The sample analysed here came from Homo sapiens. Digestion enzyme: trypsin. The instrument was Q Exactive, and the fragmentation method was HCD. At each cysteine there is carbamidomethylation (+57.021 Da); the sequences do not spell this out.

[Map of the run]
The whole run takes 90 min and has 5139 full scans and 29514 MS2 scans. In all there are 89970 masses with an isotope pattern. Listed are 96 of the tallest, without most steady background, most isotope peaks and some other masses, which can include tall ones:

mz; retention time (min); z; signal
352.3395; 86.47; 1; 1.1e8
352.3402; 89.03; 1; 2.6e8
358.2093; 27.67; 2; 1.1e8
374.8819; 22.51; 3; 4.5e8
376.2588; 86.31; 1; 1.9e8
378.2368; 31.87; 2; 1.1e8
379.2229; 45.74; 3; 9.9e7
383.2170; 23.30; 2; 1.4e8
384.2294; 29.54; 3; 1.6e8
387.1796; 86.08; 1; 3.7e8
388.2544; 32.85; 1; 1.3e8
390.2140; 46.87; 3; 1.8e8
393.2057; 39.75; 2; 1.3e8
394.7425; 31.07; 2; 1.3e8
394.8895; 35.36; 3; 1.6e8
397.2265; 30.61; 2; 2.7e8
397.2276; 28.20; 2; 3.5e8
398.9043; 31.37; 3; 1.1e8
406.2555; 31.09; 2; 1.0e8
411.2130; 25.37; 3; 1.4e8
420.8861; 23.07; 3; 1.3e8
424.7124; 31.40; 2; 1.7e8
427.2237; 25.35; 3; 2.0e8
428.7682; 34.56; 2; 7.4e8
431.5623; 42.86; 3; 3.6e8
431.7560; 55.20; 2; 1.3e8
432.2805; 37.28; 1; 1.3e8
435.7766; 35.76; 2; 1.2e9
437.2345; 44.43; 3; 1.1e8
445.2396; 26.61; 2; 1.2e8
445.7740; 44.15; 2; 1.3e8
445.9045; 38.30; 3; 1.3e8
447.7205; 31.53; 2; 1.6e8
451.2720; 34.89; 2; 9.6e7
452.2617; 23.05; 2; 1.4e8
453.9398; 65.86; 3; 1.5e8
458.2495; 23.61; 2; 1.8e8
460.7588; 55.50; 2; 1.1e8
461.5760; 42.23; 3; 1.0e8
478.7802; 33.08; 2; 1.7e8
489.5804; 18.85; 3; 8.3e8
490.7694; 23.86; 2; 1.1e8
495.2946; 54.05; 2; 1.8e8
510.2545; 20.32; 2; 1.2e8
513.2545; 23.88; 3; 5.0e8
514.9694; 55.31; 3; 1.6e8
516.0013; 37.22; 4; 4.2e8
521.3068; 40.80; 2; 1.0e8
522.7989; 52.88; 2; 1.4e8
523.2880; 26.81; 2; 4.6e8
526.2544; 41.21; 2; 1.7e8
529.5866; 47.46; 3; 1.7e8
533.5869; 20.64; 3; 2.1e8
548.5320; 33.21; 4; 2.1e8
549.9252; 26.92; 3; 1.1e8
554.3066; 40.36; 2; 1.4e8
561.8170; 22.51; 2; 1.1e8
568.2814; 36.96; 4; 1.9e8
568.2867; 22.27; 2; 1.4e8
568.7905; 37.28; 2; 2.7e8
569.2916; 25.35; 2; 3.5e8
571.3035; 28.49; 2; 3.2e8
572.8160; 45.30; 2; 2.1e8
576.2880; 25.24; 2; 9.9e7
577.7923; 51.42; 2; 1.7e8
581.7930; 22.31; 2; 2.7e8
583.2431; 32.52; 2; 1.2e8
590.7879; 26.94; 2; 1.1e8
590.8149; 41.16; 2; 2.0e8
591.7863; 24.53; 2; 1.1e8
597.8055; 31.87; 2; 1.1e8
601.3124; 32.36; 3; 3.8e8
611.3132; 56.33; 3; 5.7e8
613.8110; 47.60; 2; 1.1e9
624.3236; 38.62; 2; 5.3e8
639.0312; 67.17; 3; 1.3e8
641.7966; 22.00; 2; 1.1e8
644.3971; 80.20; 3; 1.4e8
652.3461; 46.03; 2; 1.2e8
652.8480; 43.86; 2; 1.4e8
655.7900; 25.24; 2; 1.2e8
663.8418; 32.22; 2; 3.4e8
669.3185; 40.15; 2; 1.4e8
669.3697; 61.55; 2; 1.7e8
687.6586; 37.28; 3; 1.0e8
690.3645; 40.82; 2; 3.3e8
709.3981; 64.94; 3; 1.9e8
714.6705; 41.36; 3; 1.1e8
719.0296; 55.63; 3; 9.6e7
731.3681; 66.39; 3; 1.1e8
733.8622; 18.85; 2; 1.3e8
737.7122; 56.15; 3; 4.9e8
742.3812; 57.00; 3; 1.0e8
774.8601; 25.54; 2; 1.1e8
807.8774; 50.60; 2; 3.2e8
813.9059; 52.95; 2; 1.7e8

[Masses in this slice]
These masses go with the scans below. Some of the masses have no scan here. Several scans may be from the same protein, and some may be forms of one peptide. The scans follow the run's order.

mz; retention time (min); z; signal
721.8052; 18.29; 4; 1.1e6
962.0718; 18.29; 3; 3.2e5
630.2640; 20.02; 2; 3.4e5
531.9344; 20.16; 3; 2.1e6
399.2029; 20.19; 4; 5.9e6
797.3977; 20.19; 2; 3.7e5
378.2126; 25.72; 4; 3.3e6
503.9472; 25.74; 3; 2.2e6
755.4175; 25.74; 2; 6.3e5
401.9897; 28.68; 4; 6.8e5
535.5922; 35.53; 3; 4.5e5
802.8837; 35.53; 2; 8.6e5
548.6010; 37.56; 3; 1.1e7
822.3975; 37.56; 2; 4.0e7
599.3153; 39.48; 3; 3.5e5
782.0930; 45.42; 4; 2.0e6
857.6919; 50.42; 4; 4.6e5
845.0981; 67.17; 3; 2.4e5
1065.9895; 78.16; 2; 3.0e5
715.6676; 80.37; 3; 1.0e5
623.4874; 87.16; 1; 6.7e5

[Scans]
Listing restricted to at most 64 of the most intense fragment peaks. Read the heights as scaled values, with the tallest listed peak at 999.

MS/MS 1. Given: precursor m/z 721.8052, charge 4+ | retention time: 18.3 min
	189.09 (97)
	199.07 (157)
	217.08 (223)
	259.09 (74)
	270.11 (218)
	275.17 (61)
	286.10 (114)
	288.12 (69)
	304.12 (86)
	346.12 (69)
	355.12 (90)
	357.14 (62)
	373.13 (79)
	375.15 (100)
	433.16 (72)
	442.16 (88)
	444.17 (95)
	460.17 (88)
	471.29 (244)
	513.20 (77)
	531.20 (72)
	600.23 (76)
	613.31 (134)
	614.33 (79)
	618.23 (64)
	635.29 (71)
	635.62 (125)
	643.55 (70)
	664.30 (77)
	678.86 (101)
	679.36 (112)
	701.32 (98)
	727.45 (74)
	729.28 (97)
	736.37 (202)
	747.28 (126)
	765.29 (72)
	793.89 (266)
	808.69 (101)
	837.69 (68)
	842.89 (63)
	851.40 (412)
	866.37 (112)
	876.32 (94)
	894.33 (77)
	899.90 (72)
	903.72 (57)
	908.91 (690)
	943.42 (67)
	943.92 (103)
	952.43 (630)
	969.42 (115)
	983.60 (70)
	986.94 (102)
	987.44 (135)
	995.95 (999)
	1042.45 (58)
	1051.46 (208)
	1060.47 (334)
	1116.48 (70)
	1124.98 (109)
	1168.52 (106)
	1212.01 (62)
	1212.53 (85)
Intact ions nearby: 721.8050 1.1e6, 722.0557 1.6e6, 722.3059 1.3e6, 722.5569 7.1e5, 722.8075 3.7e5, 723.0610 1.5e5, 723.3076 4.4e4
Assignment: ASESSSSEESSDDDDEEDQKKQPVQK
ID confidence: 99%
From: Nucleolar and coiled-body phosphoprotein 1 (NOLC1, Q14978)
Peak annotations:
	189.09 (97) <int. SE-CO>
	199.07 (157) <int. SE-H2O>
	217.08 (223) <int. SE>
	259.09 (74) <int. EE>
	270.11 (218) <b3-H2O>
	275.17 (61) <y2>
	286.10 (114) <int. SES-H2O>
	288.12 (69) <b3>
	304.12 (86) <int. SES>
	346.12 (69) <int. SEE>
	355.12 (90) <int. EDQ-H2O>
	357.14 (62) <b4-H2O>
	373.13 (79) <int. EDQ>
	375.15 (100) <b4>
	433.16 (72) <int. SSEE>
	442.16 (88) <unassigned>
	444.17 (95) <b5-H2O>
	460.17 (88) <unassigned>
	471.29 (244) <y4>
	513.20 (77) <unassigned>
	531.20 (72) <b6-H2O>
	600.23 (76) <unassigned>
	613.31 (134) <unassigned>
	614.33 (79) <unassigned>
	618.23 (64) <b7-H2O>
	635.29 (71) <y16^3+>
	635.62 (125) <y16^3+ iso1>
	643.55 (70) <unassigned>
	664.30 (77) <y17^3+>
	678.86 (101) <y11^2+>
	679.36 (112) <y11^2+ iso1>
	701.32 (98) <unassigned>
	727.45 (74) <y6>
	729.28 (97) <unassigned>
	736.37 (202) <y12^2+>
	747.28 (126) <b8-H2O>
	765.29 (72) <b8>
	793.89 (266) <y13^2+>
	808.69 (101) <unassigned>
	837.69 (68) <unassigned>
	842.89 (63) <y14-NH3^2+>
	851.40 (412) <y14^2+>
	866.37 (112) <y23^3+>
	876.32 (94) <b9-H2O>
	894.33 (77) <b9>
	899.90 (72) <y15-H2O^2+>
	903.72 (57) <unassigned>
	908.91 (690) <y15^2+>
	943.42 (67) <y16-H2O^2+>
	943.92 (103) <y16-NH3^2+>
	952.43 (630) <y16^2+>
	969.42 (115) <unassigned>
	983.60 (70) <y8>
	986.94 (102) <y17-H2O^2+>
	987.44 (135) <y17-NH3^2+>
	995.95 (999) <y17^2+>
	1042.45 (58) <unassigned>
	1051.46 (208) <y18-H2O^2+>
	1060.47 (334) <y18^2+>
	1116.48 (70) <y19-NH3^2+>
	1124.98 (109) <y19^2+>
	1168.52 (106) <unassigned>
	1212.01 (62) <y21^2+>
	1212.53 (85) <unassigned>

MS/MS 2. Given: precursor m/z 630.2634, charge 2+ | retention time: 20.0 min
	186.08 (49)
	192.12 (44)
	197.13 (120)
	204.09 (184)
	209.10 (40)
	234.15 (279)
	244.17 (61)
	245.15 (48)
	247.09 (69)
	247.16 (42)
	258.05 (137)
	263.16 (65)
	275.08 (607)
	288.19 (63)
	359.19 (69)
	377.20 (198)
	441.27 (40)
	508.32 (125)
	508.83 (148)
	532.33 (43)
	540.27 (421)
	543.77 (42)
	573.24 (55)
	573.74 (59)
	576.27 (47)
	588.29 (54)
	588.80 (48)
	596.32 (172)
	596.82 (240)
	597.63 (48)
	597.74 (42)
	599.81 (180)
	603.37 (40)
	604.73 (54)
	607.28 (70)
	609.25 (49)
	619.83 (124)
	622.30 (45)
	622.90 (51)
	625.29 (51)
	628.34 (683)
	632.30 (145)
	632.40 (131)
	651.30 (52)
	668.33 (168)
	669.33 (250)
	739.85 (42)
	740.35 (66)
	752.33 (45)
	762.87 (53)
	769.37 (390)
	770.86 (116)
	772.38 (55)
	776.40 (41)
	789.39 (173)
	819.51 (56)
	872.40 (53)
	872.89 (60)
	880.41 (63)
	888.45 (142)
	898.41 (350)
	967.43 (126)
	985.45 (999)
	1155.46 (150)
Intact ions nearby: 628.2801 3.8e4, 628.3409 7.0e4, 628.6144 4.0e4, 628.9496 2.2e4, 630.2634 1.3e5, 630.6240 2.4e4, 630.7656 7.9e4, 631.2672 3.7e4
Assignment: NCSETQYE(me)SK
ID confidence: 90%
From: 14-3-3 protein gamma (YWHAG, P61981)
Peak annotations:
	186.08 (49) <unassigned>
	192.12 (44) <unassigned>
	197.13 (120) <unassigned>
	204.09 (184) <unassigned>
	209.10 (40) <unassigned>
	234.15 (279) <y2>
	244.17 (61) <unassigned>
	245.15 (48) <unassigned>
	247.09 (69) <a2>
	247.16 (42) <unassigned>
	258.05 (137) <b2-NH3>
	263.16 (65) <unassigned>
	275.08 (607) <b2>
	288.19 (63) <unassigned>
	359.19 (69) <y3-H2O>
	377.20 (198) <y3>
	441.27 (40) <unassigned>
	508.32 (125) <unassigned>
	508.83 (148) <unassigned>
	532.33 (43) <unassigned>
	540.27 (421) <y4>
	543.77 (42) <unassigned>
	573.24 (55) <y9^2+>
	573.74 (59) <y9^2+ iso1>
	576.27 (47) <unassigned>
	588.29 (54) <unassigned>
	588.80 (48) <unassigned>
	596.32 (172) <unassigned>
	596.82 (240) <unassigned>
	597.63 (48) <unassigned>
	597.74 (42) <unassigned>
	599.81 (180) <unassigned>
	603.37 (40) <unassigned>
	604.73 (54) <unassigned>
	607.28 (70) <unassigned>
	609.25 (49) <unassigned>
	619.83 (124) <unassigned>
	622.30 (45) <unassigned>
	622.90 (51) <unassigned>
	625.29 (51) <unassigned>
	628.34 (683) <unassigned>
	632.30 (145) <unassigned>
	632.40 (131) <unassigned>
	651.30 (52) <y5-NH3>
	668.33 (168) <y5>
	669.33 (250) <unassigned>
	739.85 (42) <unassigned>
	740.35 (66) <unassigned>
	752.33 (45) <unassigned>
	762.87 (53) <unassigned>
	769.37 (390) <y6>
	770.86 (116) <unassigned>
	772.38 (55) <unassigned>
	776.40 (41) <unassigned>
	789.39 (173) <unassigned>
	819.51 (56) <unassigned>
	872.40 (53) <unassigned>
	872.89 (60) <unassigned>
	880.41 (63) <y7-H2O>
	888.45 (142) <unassigned>
	898.41 (350) <y7>
	967.43 (126) <y8-H2O>
	985.45 (999) <y8>
	1155.46 (150) <unassigned>

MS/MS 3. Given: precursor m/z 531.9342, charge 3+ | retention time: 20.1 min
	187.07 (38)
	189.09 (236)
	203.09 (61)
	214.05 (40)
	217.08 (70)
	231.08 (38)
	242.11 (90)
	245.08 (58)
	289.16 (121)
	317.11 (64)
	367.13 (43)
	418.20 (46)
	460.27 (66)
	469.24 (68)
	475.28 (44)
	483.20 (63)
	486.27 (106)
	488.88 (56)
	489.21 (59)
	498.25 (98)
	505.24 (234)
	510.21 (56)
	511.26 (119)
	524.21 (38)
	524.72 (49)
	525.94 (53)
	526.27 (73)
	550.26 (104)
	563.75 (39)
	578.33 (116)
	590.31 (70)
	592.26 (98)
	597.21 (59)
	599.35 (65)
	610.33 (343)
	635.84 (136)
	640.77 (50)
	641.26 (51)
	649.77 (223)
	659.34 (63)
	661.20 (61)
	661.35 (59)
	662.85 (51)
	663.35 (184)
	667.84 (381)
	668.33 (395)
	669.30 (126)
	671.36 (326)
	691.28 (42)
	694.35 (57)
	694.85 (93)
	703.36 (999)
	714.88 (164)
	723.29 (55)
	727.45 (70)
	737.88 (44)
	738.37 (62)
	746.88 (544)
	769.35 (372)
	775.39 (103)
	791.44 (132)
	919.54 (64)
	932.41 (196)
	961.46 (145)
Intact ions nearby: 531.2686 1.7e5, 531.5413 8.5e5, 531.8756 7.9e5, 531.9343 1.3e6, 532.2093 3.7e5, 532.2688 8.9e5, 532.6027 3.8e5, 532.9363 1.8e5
Assignment: TSADGNEKKIEM(ox)VR
ID confidence: 99%
From: 14-3-3 protein gamma (YWHAG, P61981)
Peak annotations:
	187.07 (38) <int. AD>
	189.09 (236) <b2>
	203.09 (61) <unassigned>
	214.05 (40) <unassigned>
	217.08 (70) <unassigned>
	231.08 (38) <unassigned>
	242.11 (90) <b3-H2O>
	245.08 (58) <unassigned>
	289.16 (121) <unassigned>
	317.11 (64) <unassigned>
	367.13 (43) <unassigned>
	418.20 (46) <unassigned>
	460.27 (66) <y7^2+>
	469.24 (68) <y12^3+>
	475.28 (44) <unassigned>
	483.20 (63) <unassigned>
	486.27 (106) <y4-CH4SO>
	488.88 (56) <unassigned>
	489.21 (59) <unassigned>
	498.25 (98) <y13^3+>
	505.24 (234) <unassigned>
	510.21 (56) <unassigned>
	511.26 (119) <unassigned>
	524.21 (38) <unassigned>
	524.72 (49) <unassigned>
	525.94 (53) <precursor-H2O^3+>
	526.27 (73) <precursor-H2O^3+ iso1>
	550.26 (104) <y4>
	563.75 (39) <unassigned>
	578.33 (116) <y10-CH4SO^2+>
	590.31 (70) <unassigned>
	592.26 (98) <unassigned>
	597.21 (59) <unassigned>
	599.35 (65) <y5-CH4SO>
	610.33 (343) <y10^2+>
	635.84 (136) <y11-CH4SO^2+>
	640.77 (50) <unassigned>
	641.26 (51) <unassigned>
	649.77 (223) <unassigned>
	659.34 (63) <unassigned>
	661.20 (61) <unassigned>
	661.35 (59) <unassigned>
	662.85 (51) <unassigned>
	663.35 (184) <y5>
	667.84 (381) <y11^2+>
	668.33 (395) <unassigned>
	669.30 (126) <unassigned>
	671.36 (326) <y12-CH4SO^2+>
	691.28 (42) <unassigned>
	694.35 (57) <y12-H2O^2+>
	694.85 (93) <y12-NH3^2+>
	703.36 (999) <y12^2+>
	714.88 (164) <y13-CH4SO^2+>
	723.29 (55) <unassigned>
	727.45 (70) <y6-CH4SO>
	737.88 (44) <unassigned>
	738.37 (62) <y13-NH3^2+>
	746.88 (544) <y13^2+>
	769.35 (372) <unassigned>
	775.39 (103) <unassigned>
	791.44 (132) <y6>
	919.54 (64) <y7>
	932.41 (196) <unassigned>
	961.46 (145) <unassigned>

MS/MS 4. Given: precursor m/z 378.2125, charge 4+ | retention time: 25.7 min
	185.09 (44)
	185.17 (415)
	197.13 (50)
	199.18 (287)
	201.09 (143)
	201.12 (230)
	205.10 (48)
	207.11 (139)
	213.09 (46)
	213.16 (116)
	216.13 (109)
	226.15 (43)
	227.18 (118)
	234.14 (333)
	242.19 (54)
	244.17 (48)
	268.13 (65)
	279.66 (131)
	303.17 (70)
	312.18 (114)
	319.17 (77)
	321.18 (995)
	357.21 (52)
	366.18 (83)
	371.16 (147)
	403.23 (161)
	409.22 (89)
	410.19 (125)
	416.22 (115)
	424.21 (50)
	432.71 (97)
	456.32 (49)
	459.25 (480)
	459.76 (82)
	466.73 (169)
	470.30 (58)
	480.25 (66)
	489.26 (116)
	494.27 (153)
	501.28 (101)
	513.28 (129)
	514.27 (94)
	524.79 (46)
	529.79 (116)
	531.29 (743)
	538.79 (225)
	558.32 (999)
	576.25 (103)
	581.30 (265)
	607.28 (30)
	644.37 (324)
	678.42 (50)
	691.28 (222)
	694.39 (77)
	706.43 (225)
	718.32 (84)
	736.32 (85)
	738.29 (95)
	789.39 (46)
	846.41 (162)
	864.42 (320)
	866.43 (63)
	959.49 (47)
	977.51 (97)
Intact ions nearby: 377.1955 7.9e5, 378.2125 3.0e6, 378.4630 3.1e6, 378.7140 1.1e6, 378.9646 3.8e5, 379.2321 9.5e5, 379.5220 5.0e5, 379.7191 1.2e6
Assignment: VLKQ(deam)VHPDTGISSK
ID confidence: 95%
From: Histone H2B type 1-M (H2BC14, Q99879) (or a close relative)
Peak annotations:
	185.09 (44) <unassigned>
	185.17 (415) <a2>
	197.13 (50) <unassigned>
	199.18 (287) <unassigned>
	201.09 (143) <unassigned>
	201.12 (230) <unassigned>
	205.10 (48) <unassigned>
	207.11 (139) <unassigned>
	213.09 (46) <unassigned>
	213.16 (116) <b2>
	216.13 (109) <y2-H2O>
	226.15 (43) <unassigned>
	227.18 (118) <unassigned>
	234.14 (333) <y2>
	242.19 (54) <unassigned>
	244.17 (48) <unassigned>
	268.13 (65) <unassigned>
	279.66 (131) <unassigned>
	303.17 (70) <y3-H2O>
	312.18 (114) <unassigned>
	319.17 (77) <unassigned>
	321.18 (995) <y3>
	357.21 (52) <int. KQ(deam)V>
	366.18 (83) <int. Q(deam)VH>
	371.16 (147) <int. PDTG>
	403.23 (161) <unassigned>
	409.22 (89) <unassigned>
	410.19 (125) <unassigned>
	416.22 (115) <unassigned>
	424.21 (50) <unassigned>
	432.71 (97) <unassigned>
	456.32 (49) <unassigned>
	459.25 (480) <unassigned>
	459.76 (82) <b8^2+>
	466.73 (169) <unassigned>
	470.30 (58) <b4>
	480.25 (66) <unassigned>
	489.26 (116) <unassigned>
	494.27 (153) <int. KQ(deam)VH>
	501.28 (101) <b9-H2O^2+>
	513.28 (129) <unassigned>
	514.27 (94) <unassigned>
	524.79 (46) <unassigned>
	529.79 (116) <b10-H2O^2+>
	531.29 (743) <unassigned>
	538.79 (225) <b10^2+>
	558.32 (999) <unassigned>
	576.25 (103) <unassigned>
	581.30 (265) <unassigned>
	607.28 (30) <unassigned>
	644.37 (324) <unassigned>
	678.42 (50) <unassigned>
	691.28 (222) <unassigned>
	694.39 (77) <unassigned>
	706.43 (225) <b6>
	718.32 (84) <unassigned>
	736.32 (85) <unassigned>
	738.29 (95) <unassigned>
	789.39 (46) <unassigned>
	846.41 (162) <unassigned>
	864.42 (320) <unassigned>
	866.43 (63) <unassigned>
	959.49 (47) <unassigned>
	977.51 (97) <unassigned>

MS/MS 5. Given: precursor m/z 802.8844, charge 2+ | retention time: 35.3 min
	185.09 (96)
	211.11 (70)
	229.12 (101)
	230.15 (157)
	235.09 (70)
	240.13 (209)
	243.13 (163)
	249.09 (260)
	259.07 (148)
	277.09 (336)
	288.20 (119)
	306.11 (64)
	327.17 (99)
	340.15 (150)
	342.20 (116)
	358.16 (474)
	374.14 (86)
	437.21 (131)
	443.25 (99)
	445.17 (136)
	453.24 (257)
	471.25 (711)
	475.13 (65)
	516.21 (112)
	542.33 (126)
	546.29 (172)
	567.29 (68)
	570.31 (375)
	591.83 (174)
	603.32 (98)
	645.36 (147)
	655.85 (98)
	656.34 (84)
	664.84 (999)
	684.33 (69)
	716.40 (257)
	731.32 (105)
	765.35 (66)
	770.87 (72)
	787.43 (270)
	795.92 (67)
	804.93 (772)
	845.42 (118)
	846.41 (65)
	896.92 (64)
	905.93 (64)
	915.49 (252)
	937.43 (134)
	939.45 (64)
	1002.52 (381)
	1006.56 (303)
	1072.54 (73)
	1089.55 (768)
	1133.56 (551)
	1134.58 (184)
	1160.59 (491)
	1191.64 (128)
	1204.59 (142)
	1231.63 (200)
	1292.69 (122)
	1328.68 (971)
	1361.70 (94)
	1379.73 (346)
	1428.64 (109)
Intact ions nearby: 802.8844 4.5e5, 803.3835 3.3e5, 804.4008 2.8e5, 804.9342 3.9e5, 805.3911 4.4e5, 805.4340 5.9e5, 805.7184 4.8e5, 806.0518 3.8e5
Assignment: M(ox)EPAASSQAAVEELR
ID confidence: 99%
From: SH3 domain-containing kinase-binding protein 1 (SH3KBP1, Q96B97)
Peak annotations:
	185.09 (96) <unassigned>
	211.11 (70) <int. VE-H2O>
	229.12 (101) <int. VE>
	230.15 (157) <unassigned>
	235.09 (70) <unassigned>
	240.13 (209) <int. PAA>
	243.13 (163) <int. EL>
	249.09 (260) <a2>
	259.07 (148) <b2-H2O>
	277.09 (336) <b2>
	288.20 (119) <y2>
	306.11 (64) <unassigned>
	327.17 (99) <int. PAAS>
	340.15 (150) <int. VEE-H2O>
	342.20 (116) <unassigned>
	358.16 (474) <int. VEE>
	374.14 (86) <b3>
	437.21 (131) <unassigned>
	443.25 (99) <unassigned>
	445.17 (136) <b4>
	453.24 (257) <unassigned>
	471.25 (711) <int. VEEL>
	475.13 (65) <unassigned>
	516.21 (112) <b5>
	542.33 (126) <unassigned>
	546.29 (172) <y4>
	567.29 (68) <unassigned>
	570.31 (375) <unassigned>
	591.83 (174) <unassigned>
	603.32 (98) <unassigned>
	645.36 (147) <y5>
	655.85 (98) <y13-H2O^2+>
	656.34 (84) <y13-NH3^2+>
	664.84 (999) <y13^2+>
	684.33 (69) <unassigned>
	716.40 (257) <y6>
	731.32 (105) <unassigned>
	765.35 (66) <unassigned>
	770.87 (72) <unassigned>
	787.43 (270) <y7>
	795.92 (67) <unassigned>
	804.93 (772) <unassigned>
	845.42 (118) <unassigned>
	846.41 (65) <unassigned>
	896.92 (64) <unassigned>
	905.93 (64) <unassigned>
	915.49 (252) <y8>
	937.43 (134) <unassigned>
	939.45 (64) <unassigned>
	1002.52 (381) <y9>
	1006.56 (303) <unassigned>
	1072.54 (73) <unassigned>
	1089.55 (768) <y10>
	1133.56 (551) <unassigned>
	1134.58 (184) <unassigned>
	1160.59 (491) <y11>
	1191.64 (128) <unassigned>
	1204.59 (142) <unassigned>
	1231.63 (200) <y12>
	1292.69 (122) <unassigned>
	1328.68 (971) <y13>
	1361.70 (94) <unassigned>
	1379.73 (346) <unassigned>
	1428.64 (109) <unassigned>

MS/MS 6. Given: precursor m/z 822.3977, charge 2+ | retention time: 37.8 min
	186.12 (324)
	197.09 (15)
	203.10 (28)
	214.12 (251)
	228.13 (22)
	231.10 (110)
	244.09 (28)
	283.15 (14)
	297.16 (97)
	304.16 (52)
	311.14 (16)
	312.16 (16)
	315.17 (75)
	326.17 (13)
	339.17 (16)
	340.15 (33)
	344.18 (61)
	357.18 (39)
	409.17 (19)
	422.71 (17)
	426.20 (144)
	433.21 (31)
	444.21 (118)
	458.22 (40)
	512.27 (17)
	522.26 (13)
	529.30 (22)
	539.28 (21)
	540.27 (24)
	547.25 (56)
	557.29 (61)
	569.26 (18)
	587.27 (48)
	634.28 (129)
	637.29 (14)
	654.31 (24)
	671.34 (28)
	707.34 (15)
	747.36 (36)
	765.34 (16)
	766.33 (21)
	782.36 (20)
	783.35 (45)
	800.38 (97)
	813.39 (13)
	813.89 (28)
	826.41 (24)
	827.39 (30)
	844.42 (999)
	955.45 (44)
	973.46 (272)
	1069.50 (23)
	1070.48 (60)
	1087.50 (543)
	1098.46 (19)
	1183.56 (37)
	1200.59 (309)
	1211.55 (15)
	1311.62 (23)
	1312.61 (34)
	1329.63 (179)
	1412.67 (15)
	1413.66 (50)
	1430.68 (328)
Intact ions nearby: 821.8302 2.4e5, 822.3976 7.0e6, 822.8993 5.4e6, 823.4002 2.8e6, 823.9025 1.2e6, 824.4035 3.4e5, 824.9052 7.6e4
Assignment: NVTELNEPLSNEER
ID confidence: 99%
From: 14-3-3 protein gamma (YWHAG, P61981)
Peak annotations:
	186.12 (324) <a2>
	197.09 (15) <b2-NH3>
	203.10 (28) <int. TE-CO>
	214.12 (251) <b2>
	228.13 (22) <int. LN>
	231.10 (110) <int. TE>
	244.09 (28) <int. NE>
	283.15 (14) <unassigned>
	297.16 (97) <b3-H2O>
	304.16 (52) <y2>
	311.14 (16) <unassigned>
	312.16 (16) <unassigned>
	315.17 (75) <b3>
	326.17 (13) <int. TEL-H2O>
	339.17 (16) <int. ELN-H2O>
	340.15 (33) <unassigned>
	344.18 (61) <int. TEL>
	357.18 (39) <int. ELN>
	409.17 (19) <unassigned>
	422.71 (17) <y7^2+>
	426.20 (144) <b4-H2O>
	433.21 (31) <y3>
	444.21 (118) <b4>
	458.22 (40) <int. TELN>
	512.27 (17) <unassigned>
	522.26 (13) <unassigned>
	529.30 (22) <a5>
	539.28 (21) <b5-H2O>
	540.27 (24) <b5-NH3>
	547.25 (56) <y4>
	557.29 (61) <b5>
	569.26 (18) <unassigned>
	587.27 (48) <unassigned>
	634.28 (129) <y5>
	637.29 (14) <unassigned>
	654.31 (24) <b6-NH3>
	671.34 (28) <b6>
	707.34 (15) <unassigned>
	747.36 (36) <y6>
	765.34 (16) <unassigned>
	766.33 (21) <unassigned>
	782.36 (20) <b7-H2O>
	783.35 (45) <b7-NH3>
	800.38 (97) <b7>
	813.39 (13) <precursor-H2O^2+>
	813.89 (28) <precursor-NH3^2+>
	826.41 (24) <y7-H2O>
	827.39 (30) <y7-NH3>
	844.42 (999) <y7>
	955.45 (44) <y8-H2O>
	973.46 (272) <y8>
	1069.50 (23) <y9-H2O>
	1070.48 (60) <y9-NH3>
	1087.50 (543) <y9>
	1098.46 (19) <unassigned>
	1183.56 (37) <y10-NH3>
	1200.59 (309) <y10>
	1211.55 (15) <unassigned>
	1311.62 (23) <y11-H2O>
	1312.61 (34) <y11-NH3>
	1329.63 (179) <y11>
	1412.67 (15) <y12-H2O>
	1413.66 (50) <y12-NH3>
	1430.68 (328) <y12>

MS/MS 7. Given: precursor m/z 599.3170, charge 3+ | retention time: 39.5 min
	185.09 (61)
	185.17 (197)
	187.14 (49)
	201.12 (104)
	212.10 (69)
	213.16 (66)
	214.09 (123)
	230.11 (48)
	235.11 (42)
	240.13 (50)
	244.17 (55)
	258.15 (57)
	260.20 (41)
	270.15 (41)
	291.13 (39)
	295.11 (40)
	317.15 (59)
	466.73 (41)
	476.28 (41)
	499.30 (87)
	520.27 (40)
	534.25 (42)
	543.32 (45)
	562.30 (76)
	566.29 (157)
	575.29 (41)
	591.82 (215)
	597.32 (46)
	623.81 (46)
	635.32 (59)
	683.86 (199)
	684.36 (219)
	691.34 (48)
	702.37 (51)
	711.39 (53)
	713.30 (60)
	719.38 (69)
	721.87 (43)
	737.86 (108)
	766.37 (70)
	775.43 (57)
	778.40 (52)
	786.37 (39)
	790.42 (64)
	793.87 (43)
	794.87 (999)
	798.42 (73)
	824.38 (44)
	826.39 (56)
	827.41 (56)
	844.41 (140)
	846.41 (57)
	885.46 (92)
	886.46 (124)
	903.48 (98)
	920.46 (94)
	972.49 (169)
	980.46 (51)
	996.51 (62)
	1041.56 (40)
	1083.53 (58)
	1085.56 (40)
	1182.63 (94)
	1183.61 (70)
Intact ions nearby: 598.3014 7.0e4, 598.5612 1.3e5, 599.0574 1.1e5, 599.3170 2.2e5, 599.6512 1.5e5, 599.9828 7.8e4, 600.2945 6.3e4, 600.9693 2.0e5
Assignment: LSSAAPSPLSSSLGTAGHR
ID confidence: 99%
From: SH3 domain-containing kinase-binding protein 1 (SH3KBP1, Q96B97)
Peak annotations:
	185.09 (61) <unassigned>
	185.17 (197) <unassigned>
	187.14 (49) <unassigned>
	201.12 (104) <b2>
	212.10 (69) <int. SAA-H2O>
	213.16 (66) <unassigned>
	214.09 (123) <unassigned>
	230.11 (48) <int. SAA>
	235.11 (42) <unassigned>
	240.13 (50) <int. AAP>
	244.17 (55) <unassigned>
	258.15 (57) <int. SLG>
	260.20 (41) <unassigned>
	270.15 (41) <b3-H2O>
	291.13 (39) <unassigned>
	295.11 (40) <unassigned>
	317.15 (59) <int. SSAA>
	466.73 (41) <unassigned>
	476.28 (41) <unassigned>
	499.30 (87) <unassigned>
	520.27 (40) <unassigned>
	534.25 (42) <unassigned>
	543.32 (45) <unassigned>
	562.30 (76) <unassigned>
	566.29 (157) <unassigned>
	575.29 (41) <unassigned>
	591.82 (215) <y12^2+>
	597.32 (46) <unassigned>
	623.81 (46) <unassigned>
	635.32 (59) <unassigned>
	683.86 (199) <y14^2+>
	684.36 (219) <y14^2+ iso1>
	691.34 (48) <unassigned>
	702.37 (51) <unassigned>
	711.39 (53) <y7>
	713.30 (60) <unassigned>
	719.38 (69) <y15^2+>
	721.87 (43) <unassigned>
	737.86 (108) <unassigned>
	766.37 (70) <unassigned>
	775.43 (57) <unassigned>
	778.40 (52) <unassigned>
	786.37 (39) <unassigned>
	790.42 (64) <unassigned>
	793.87 (43) <unassigned>
	794.87 (999) <unassigned>
	798.42 (73) <y8>
	824.38 (44) <unassigned>
	826.39 (56) <unassigned>
	827.41 (56) <unassigned>
	844.41 (140) <unassigned>
	846.41 (57) <unassigned>
	885.46 (92) <y9>
	886.46 (124) <unassigned>
	903.48 (98) <unassigned>
	920.46 (94) <unassigned>
	972.49 (169) <y10>
	980.46 (51) <unassigned>
	996.51 (62) <unassigned>
	1041.56 (40) <unassigned>
	1083.53 (58) <unassigned>
	1085.56 (40) <b12>
	1182.63 (94) <y12>
	1183.61 (70) <unassigned>

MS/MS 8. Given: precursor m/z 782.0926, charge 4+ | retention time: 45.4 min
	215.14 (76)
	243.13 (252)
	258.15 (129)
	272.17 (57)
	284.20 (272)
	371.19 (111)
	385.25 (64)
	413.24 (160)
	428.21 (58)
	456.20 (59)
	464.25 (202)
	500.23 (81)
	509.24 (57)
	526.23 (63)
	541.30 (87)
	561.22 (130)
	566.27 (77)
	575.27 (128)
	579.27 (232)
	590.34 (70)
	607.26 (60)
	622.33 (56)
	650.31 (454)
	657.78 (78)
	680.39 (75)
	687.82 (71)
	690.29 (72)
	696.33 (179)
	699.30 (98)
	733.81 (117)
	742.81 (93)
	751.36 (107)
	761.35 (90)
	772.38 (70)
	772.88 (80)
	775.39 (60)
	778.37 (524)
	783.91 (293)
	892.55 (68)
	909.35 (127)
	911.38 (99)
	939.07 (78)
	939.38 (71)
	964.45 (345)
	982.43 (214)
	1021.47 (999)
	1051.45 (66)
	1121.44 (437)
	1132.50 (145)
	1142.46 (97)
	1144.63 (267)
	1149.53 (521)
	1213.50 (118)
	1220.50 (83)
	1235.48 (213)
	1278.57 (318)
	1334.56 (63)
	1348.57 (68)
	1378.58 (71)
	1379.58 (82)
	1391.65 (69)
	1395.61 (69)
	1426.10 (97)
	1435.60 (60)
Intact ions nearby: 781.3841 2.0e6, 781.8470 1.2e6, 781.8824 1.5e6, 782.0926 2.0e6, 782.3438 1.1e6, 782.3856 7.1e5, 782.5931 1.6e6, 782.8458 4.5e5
Assignment: unidentified

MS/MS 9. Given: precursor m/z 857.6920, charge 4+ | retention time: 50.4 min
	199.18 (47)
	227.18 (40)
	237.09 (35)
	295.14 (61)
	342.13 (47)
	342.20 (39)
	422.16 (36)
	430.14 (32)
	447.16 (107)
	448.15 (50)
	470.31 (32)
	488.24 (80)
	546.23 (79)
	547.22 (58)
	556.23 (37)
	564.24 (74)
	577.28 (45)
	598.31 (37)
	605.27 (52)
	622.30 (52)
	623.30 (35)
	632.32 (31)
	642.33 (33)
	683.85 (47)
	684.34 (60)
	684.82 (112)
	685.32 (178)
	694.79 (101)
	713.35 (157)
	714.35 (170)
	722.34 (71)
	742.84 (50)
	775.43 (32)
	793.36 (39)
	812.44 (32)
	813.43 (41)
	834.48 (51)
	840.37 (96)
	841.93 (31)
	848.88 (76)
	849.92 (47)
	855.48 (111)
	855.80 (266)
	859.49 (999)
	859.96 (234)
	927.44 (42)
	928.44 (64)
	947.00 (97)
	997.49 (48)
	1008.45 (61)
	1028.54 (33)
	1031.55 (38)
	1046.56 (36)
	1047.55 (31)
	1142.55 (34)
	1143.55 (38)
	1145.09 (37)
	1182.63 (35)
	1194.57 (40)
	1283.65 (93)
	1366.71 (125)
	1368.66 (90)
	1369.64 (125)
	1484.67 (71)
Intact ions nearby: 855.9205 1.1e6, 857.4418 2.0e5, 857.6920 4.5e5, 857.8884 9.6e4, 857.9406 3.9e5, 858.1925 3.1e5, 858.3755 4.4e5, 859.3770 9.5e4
Assignment: ASLPPKPGTM(ox)AAGGGGPAPLSSAAPSPLSSSLGTAGHR as its M+1 isotope
ID confidence: 50%
Alternatives: ASLPPKP(ox)GTMAAGGGGPAPLSSAAPSPLSSSLGTAGHR as its M+1 isotope [10%]; another sequence or form [40%]
From: SH3 domain-containing kinase-binding protein 1 (SH3KBP1, Q96B97), if the peptide is right
Peak annotations (first sequence):
	199.18 (47) <unassigned>
	227.18 (40) <unassigned>
	237.09 (35) <unassigned>
	295.14 (61) <unassigned>
	342.13 (47) <unassigned>
	342.20 (39) <unassigned>
	422.16 (36) <unassigned>
	430.14 (32) <unassigned>
	447.16 (107) <unassigned>
	448.15 (50) <unassigned>
	470.31 (32) <unassigned>
	488.24 (80) <unassigned>
	546.23 (79) <unassigned>
	547.22 (58) <unassigned>
	556.23 (37) <unassigned>
	564.24 (74) <unassigned>
	577.28 (45) <unassigned>
	598.31 (37) <y6>
	605.27 (52) <unassigned>
	622.30 (52) <unassigned>
	623.30 (35) <unassigned>
	632.32 (31) <unassigned>
	642.33 (33) <unassigned>
	683.85 (47) <b16^2+>
	684.34 (60) <unassigned>
	684.82 (112) <unassigned>
	685.32 (178) <unassigned>
	694.79 (101) <unassigned>
	713.35 (157) <unassigned>
	714.35 (170) <unassigned>
	722.34 (71) <unassigned>
	742.84 (50) <unassigned>
	775.43 (32) <unassigned>
	793.36 (39) <unassigned>
	812.44 (32) <unassigned>
	813.43 (41) <unassigned>
	834.48 (51) <unassigned>
	840.37 (96) <unassigned>
	841.93 (31) <y18^2+>
	848.88 (76) <unassigned>
	849.92 (47) <unassigned>
	855.48 (111) <unassigned>
	855.80 (266) <unassigned>
	859.49 (999) <unassigned>
	859.96 (234) <unassigned>
	927.44 (42) <unassigned>
	928.44 (64) <unassigned>
	947.00 (97) <y20^2+>
	997.49 (48) <unassigned>
	1008.45 (61) <unassigned>
	1028.54 (33) <unassigned>
	1031.55 (38) <unassigned>
	1046.56 (36) <unassigned>
	1047.55 (31) <unassigned>
	1142.55 (34) <unassigned>
	1143.55 (38) <unassigned>
	1145.09 (37) <y26^2+>
	1182.63 (35) <y12>
	1194.57 (40) <unassigned>
	1283.65 (93) <unassigned>
	1366.71 (125) <unassigned>
	1368.66 (90) <y31^2+>
	1369.64 (125) <unassigned>
	1484.67 (71) <unassigned>

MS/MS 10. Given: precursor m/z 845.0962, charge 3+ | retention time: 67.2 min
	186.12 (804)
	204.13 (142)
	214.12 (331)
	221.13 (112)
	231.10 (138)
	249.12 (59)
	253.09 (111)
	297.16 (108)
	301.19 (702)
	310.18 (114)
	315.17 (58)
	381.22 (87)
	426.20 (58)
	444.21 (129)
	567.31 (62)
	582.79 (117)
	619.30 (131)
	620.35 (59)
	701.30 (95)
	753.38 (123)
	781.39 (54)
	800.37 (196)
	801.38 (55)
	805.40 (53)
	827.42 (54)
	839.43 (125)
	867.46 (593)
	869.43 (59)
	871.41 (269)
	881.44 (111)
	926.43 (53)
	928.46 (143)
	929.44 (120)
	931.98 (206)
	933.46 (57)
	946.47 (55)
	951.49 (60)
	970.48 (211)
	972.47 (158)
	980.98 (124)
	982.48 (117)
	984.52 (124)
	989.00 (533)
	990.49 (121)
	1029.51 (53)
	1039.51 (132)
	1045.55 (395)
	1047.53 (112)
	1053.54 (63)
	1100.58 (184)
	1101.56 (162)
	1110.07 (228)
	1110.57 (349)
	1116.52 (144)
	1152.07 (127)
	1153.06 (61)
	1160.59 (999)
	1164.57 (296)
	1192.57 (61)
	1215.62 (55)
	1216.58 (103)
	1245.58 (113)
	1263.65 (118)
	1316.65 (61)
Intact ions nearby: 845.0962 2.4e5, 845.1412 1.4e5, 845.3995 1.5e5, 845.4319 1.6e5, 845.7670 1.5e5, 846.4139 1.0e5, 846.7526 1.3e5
Assignment: NVTELNEPLSNEERN(deam)LLSVAYK
ID confidence: 50%
Alternatives: NVTELNEPLSN(deam)EERNLLSVAYK [35%]; another sequence or form [15%]
From: 14-3-3 protein gamma (YWHAG, P61981)
Peak annotations (first sequence):
	186.12 (804) <a2>
	204.13 (142) <unassigned>
	214.12 (331) <b2>
	221.13 (112) <unassigned>
	231.10 (138) <int. TE>
	249.12 (59) <unassigned>
	253.09 (111) <unassigned>
	297.16 (108) <b3-H2O>
	301.19 (702) <unassigned>
	310.18 (114) <y2>
	315.17 (58) <b3>
	381.22 (87) <y3>
	426.20 (58) <b4-H2O>
	444.21 (129) <b4>
	567.31 (62) <y5>
	582.79 (117) <unassigned>
	619.30 (131) <unassigned>
	620.35 (59) <unassigned>
	701.30 (95) <unassigned>
	753.38 (123) <y13-H2O^2+>
	781.39 (54) <unassigned>
	800.37 (196) <b7>
	801.38 (55) <unassigned>
	805.40 (53) <unassigned>
	827.42 (54) <unassigned>
	839.43 (125) <precursor-NH3^3+>
	867.46 (593) <y15^2+>
	869.43 (59) <unassigned>
	871.41 (269) <unassigned>
	881.44 (111) <unassigned>
	926.43 (53) <unassigned>
	928.46 (143) <unassigned>
	929.44 (120) <unassigned>
	931.98 (206) <y16^2+>
	933.46 (57) <unassigned>
	946.47 (55) <unassigned>
	951.49 (60) <unassigned>
	970.48 (211) <unassigned>
	972.47 (158) <unassigned>
	980.98 (124) <unassigned>
	982.48 (117) <unassigned>
	984.52 (124) <unassigned>
	989.00 (533) <y17^2+>
	990.49 (121) <unassigned>
	1029.51 (53) <unassigned>
	1039.51 (132) <unassigned>
	1045.55 (395) <y18^2+>
	1047.53 (112) <unassigned>
	1053.54 (63) <unassigned>
	1100.58 (184) <unassigned>
	1101.56 (162) <y19-NH3^2+>
	1110.07 (228) <y19^2+>
	1110.57 (349) <y19^2+ iso1>
	1116.52 (144) <unassigned>
	1152.07 (127) <y20-NH3^2+>
	1153.06 (61) <unassigned>
	1160.59 (999) <y20^2+>
	1164.57 (296) <unassigned>
	1192.57 (61) <unassigned>
	1215.62 (55) <unassigned>
	1216.58 (103) <unassigned>
	1245.58 (113) <unassigned>
	1263.65 (118) <unassigned>
	1316.65 (61) <unassigned>

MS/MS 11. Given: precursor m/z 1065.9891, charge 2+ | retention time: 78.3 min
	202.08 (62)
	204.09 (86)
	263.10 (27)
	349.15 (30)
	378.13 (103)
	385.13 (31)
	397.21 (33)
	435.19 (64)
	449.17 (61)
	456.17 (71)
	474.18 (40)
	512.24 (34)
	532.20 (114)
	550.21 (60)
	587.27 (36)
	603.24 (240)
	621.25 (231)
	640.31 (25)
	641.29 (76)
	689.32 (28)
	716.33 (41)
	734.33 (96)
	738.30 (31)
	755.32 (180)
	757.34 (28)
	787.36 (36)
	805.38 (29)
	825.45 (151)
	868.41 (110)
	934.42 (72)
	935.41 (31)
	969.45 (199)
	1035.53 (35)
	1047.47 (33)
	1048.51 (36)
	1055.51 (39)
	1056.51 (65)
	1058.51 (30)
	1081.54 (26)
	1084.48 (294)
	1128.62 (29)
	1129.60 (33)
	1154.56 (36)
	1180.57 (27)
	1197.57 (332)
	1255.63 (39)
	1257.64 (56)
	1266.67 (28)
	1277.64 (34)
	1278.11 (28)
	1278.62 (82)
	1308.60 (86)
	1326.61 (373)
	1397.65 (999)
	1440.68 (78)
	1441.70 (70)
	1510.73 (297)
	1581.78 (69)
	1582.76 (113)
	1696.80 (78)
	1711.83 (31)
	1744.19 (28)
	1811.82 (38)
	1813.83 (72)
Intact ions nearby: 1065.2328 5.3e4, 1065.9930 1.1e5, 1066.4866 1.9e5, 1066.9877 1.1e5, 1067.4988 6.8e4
Assignment: TAFDDAIAELDTLNEDSYK
ID confidence: 99%
From: 14-3-3 protein gamma (YWHAG, P61981)
Peak annotations:
	202.08 (62) <unassigned>
	204.09 (86) <unassigned>
	263.10 (27) <int. FD>
	349.15 (30) <unassigned>
	378.13 (103) <int. FDD>
	385.13 (31) <unassigned>
	397.21 (33) <y3>
	435.19 (64) <b4>
	449.17 (61) <int. AFDD>
	456.17 (71) <unassigned>
	474.18 (40) <unassigned>
	512.24 (34) <y4>
	532.20 (114) <b5-H2O>
	550.21 (60) <b5>
	587.27 (36) <unassigned>
	603.24 (240) <b6-H2O>
	621.25 (231) <b6>
	640.31 (25) <unassigned>
	641.29 (76) <y5>
	689.32 (28) <unassigned>
	716.33 (41) <b7-H2O>
	734.33 (96) <b7>
	738.30 (31) <y6-NH3>
	755.32 (180) <y6>
	757.34 (28) <unassigned>
	787.36 (36) <b8-H2O>
	805.38 (29) <b8>
	825.45 (151) <unassigned>
	868.41 (110) <y7>
	934.42 (72) <b9>
	935.41 (31) <unassigned>
	969.45 (199) <y8>
	1035.53 (35) <unassigned>
	1047.47 (33) <unassigned>
	1048.51 (36) <unassigned>
	1055.51 (39) <unassigned>
	1056.51 (65) <unassigned>
	1058.51 (30) <unassigned>
	1081.54 (26) <unassigned>
	1084.48 (294) <y9>
	1128.62 (29) <unassigned>
	1129.60 (33) <unassigned>
	1154.56 (36) <unassigned>
	1180.57 (27) <unassigned>
	1197.57 (332) <y10>
	1255.63 (39) <unassigned>
	1257.64 (56) <unassigned>
	1266.67 (28) <unassigned>
	1277.64 (34) <unassigned>
	1278.11 (28) <unassigned>
	1278.62 (82) <unassigned>
	1308.60 (86) <y11-H2O>
	1326.61 (373) <y11>
	1397.65 (999) <y12>
	1440.68 (78) <unassigned>
	1441.70 (70) <unassigned>
	1510.73 (297) <y13>
	1581.78 (69) <y14>
	1582.76 (113) <unassigned>
	1696.80 (78) <y15>
	1711.83 (31) <unassigned>
	1744.19 (28) <unassigned>
	1811.82 (38) <y16>
	1813.83 (72) <unassigned>

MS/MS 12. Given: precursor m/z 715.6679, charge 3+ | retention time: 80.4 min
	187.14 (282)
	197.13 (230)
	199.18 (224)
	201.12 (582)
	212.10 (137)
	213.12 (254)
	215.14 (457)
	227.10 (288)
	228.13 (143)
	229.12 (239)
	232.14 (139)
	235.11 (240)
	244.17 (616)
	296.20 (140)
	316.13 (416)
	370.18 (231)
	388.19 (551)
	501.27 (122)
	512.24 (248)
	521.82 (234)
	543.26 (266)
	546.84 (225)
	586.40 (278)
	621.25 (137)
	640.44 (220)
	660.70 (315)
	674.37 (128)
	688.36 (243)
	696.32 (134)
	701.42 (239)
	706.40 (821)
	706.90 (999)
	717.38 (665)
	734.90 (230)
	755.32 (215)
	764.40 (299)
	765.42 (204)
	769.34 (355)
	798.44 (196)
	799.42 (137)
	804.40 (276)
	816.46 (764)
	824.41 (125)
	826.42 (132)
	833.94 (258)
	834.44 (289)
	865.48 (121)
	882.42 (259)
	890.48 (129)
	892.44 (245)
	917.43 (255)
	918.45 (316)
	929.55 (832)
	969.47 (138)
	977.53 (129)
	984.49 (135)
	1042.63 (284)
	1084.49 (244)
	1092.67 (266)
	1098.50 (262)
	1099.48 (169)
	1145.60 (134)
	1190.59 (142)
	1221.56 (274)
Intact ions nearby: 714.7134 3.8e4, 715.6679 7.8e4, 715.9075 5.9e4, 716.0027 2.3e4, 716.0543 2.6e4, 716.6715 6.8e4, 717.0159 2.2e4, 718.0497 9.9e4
Assignment: TAFDDAIAELDTLNE(me)DSYK
ID confidence: 35%
Alternatives: another sequence or form [65%]
From: 14-3-3 protein gamma (YWHAG, P61981), if the peptide is right
Peak annotations:
	187.14 (282) <unassigned>
	197.13 (230) <unassigned>
	199.18 (224) <unassigned>
	201.12 (582) <unassigned>
	212.10 (137) <unassigned>
	213.12 (254) <unassigned>
	215.14 (457) <unassigned>
	227.10 (288) <unassigned>
	228.13 (143) <unassigned>
	229.12 (239) <unassigned>
	232.14 (139) <unassigned>
	235.11 (240) <unassigned>
	244.17 (616) <unassigned>
	296.20 (140) <unassigned>
	316.13 (416) <unassigned>
	370.18 (231) <unassigned>
	388.19 (551) <unassigned>
	501.27 (122) <unassigned>
	512.24 (248) <y4>
	521.82 (234) <unassigned>
	543.26 (266) <unassigned>
	546.84 (225) <unassigned>
	586.40 (278) <unassigned>
	621.25 (137) <b6>
	640.44 (220) <unassigned>
	660.70 (315) <unassigned>
	674.37 (128) <unassigned>
	688.36 (243) <unassigned>
	696.32 (134) <unassigned>
	701.42 (239) <unassigned>
	706.40 (821) <unassigned>
	706.90 (999) <unassigned>
	717.38 (665) <unassigned>
	734.90 (230) <unassigned>
	755.32 (215) <unassigned>
	764.40 (299) <unassigned>
	765.42 (204) <unassigned>
	769.34 (355) <y6>
	798.44 (196) <unassigned>
	799.42 (137) <unassigned>
	804.40 (276) <unassigned>
	816.46 (764) <unassigned>
	824.41 (125) <unassigned>
	826.42 (132) <unassigned>
	833.94 (258) <unassigned>
	834.44 (289) <unassigned>
	865.48 (121) <unassigned>
	882.42 (259) <y7>
	890.48 (129) <unassigned>
	892.44 (245) <unassigned>
	917.43 (255) <unassigned>
	918.45 (316) <unassigned>
	929.55 (832) <unassigned>
	969.47 (138) <unassigned>
	977.53 (129) <unassigned>
	984.49 (135) <unassigned>
	1042.63 (284) <unassigned>
	1084.49 (244) <unassigned>
	1092.67 (266) <unassigned>
	1098.50 (262) <y9>
	1099.48 (169) <unassigned>
	1145.60 (134) <unassigned>
	1190.59 (142) <unassigned>
	1221.56 (274) <unassigned>

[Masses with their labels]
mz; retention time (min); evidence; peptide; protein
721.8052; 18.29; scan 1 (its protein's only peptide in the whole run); ASESSSSEESSDDDDEEDQKKQPVQK; NOLC1 (rests on one peptide)
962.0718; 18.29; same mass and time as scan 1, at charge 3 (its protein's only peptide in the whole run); ASESSSSEESSDDDDEEDQKKQPVQK; NOLC1 (rests on one peptide)
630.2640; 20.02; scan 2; NCSETQYE(me)SK; YWHAG
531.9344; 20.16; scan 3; TSADGNEKKIEM(ox)VR; YWHAG
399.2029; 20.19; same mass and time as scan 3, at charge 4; TSADGNEKKIEM(ox)VR; YWHAG
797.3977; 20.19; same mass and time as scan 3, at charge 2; TSADGNEKKIEM(ox)VR; YWHAG
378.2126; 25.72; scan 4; VLKQ(deam)VHPDTGISSK; H2BC14 (or a close relative)
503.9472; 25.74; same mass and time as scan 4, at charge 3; VLKQ(deam)VHPDTGISSK; H2BC14 (or a close relative)
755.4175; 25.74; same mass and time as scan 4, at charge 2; VLKQ(deam)VHPDTGISSK; H2BC14 (or a close relative)
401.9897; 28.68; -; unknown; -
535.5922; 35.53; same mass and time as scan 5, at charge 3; M(ox)EPAASSQAAVEELR; SH3KBP1
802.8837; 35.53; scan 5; M(ox)EPAASSQAAVEELR; SH3KBP1
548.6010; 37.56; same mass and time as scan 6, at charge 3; NVTELNEPLSNEER; YWHAG
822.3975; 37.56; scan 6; NVTELNEPLSNEER; YWHAG
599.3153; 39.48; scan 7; LSSAAPSPLSSSLGTAGHR; SH3KBP1
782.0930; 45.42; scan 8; unknown; -
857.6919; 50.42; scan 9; ASLPPKPGTM(ox)AAGGGGPAPLSSAAPSPLSSSLGTAGHR as its M+1 isotope (uncertain); SH3KBP1, if the peptide is right
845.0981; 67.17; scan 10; NVTELNEPLSNEERN(deam)LLSVAYK (site uncertain); YWHAG
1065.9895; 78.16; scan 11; TAFDDAIAELDTLNEDSYK; YWHAG
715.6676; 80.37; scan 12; TAFDDAIAELDTLNE(me)DSYK (only a guess); YWHAG, if the peptide is right
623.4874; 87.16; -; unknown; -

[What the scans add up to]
- Scans 2, 3, 6, 10 and 11: 5 peptides of 14-3-3 protein gamma (YWHAG, P61981). These scans cover residues 29-50, 70-83, 111-120 and 199-217 of its 247 residues. Scan 12 may belong here too.
- Scans 5 and 7: 2 peptides of SH3 domain-containing kinase-binding protein 1 (SH3KBP1, Q96B97). These scans cover residues 566-584 and 599-613 of its 665 residues. Scan 9 may belong here too.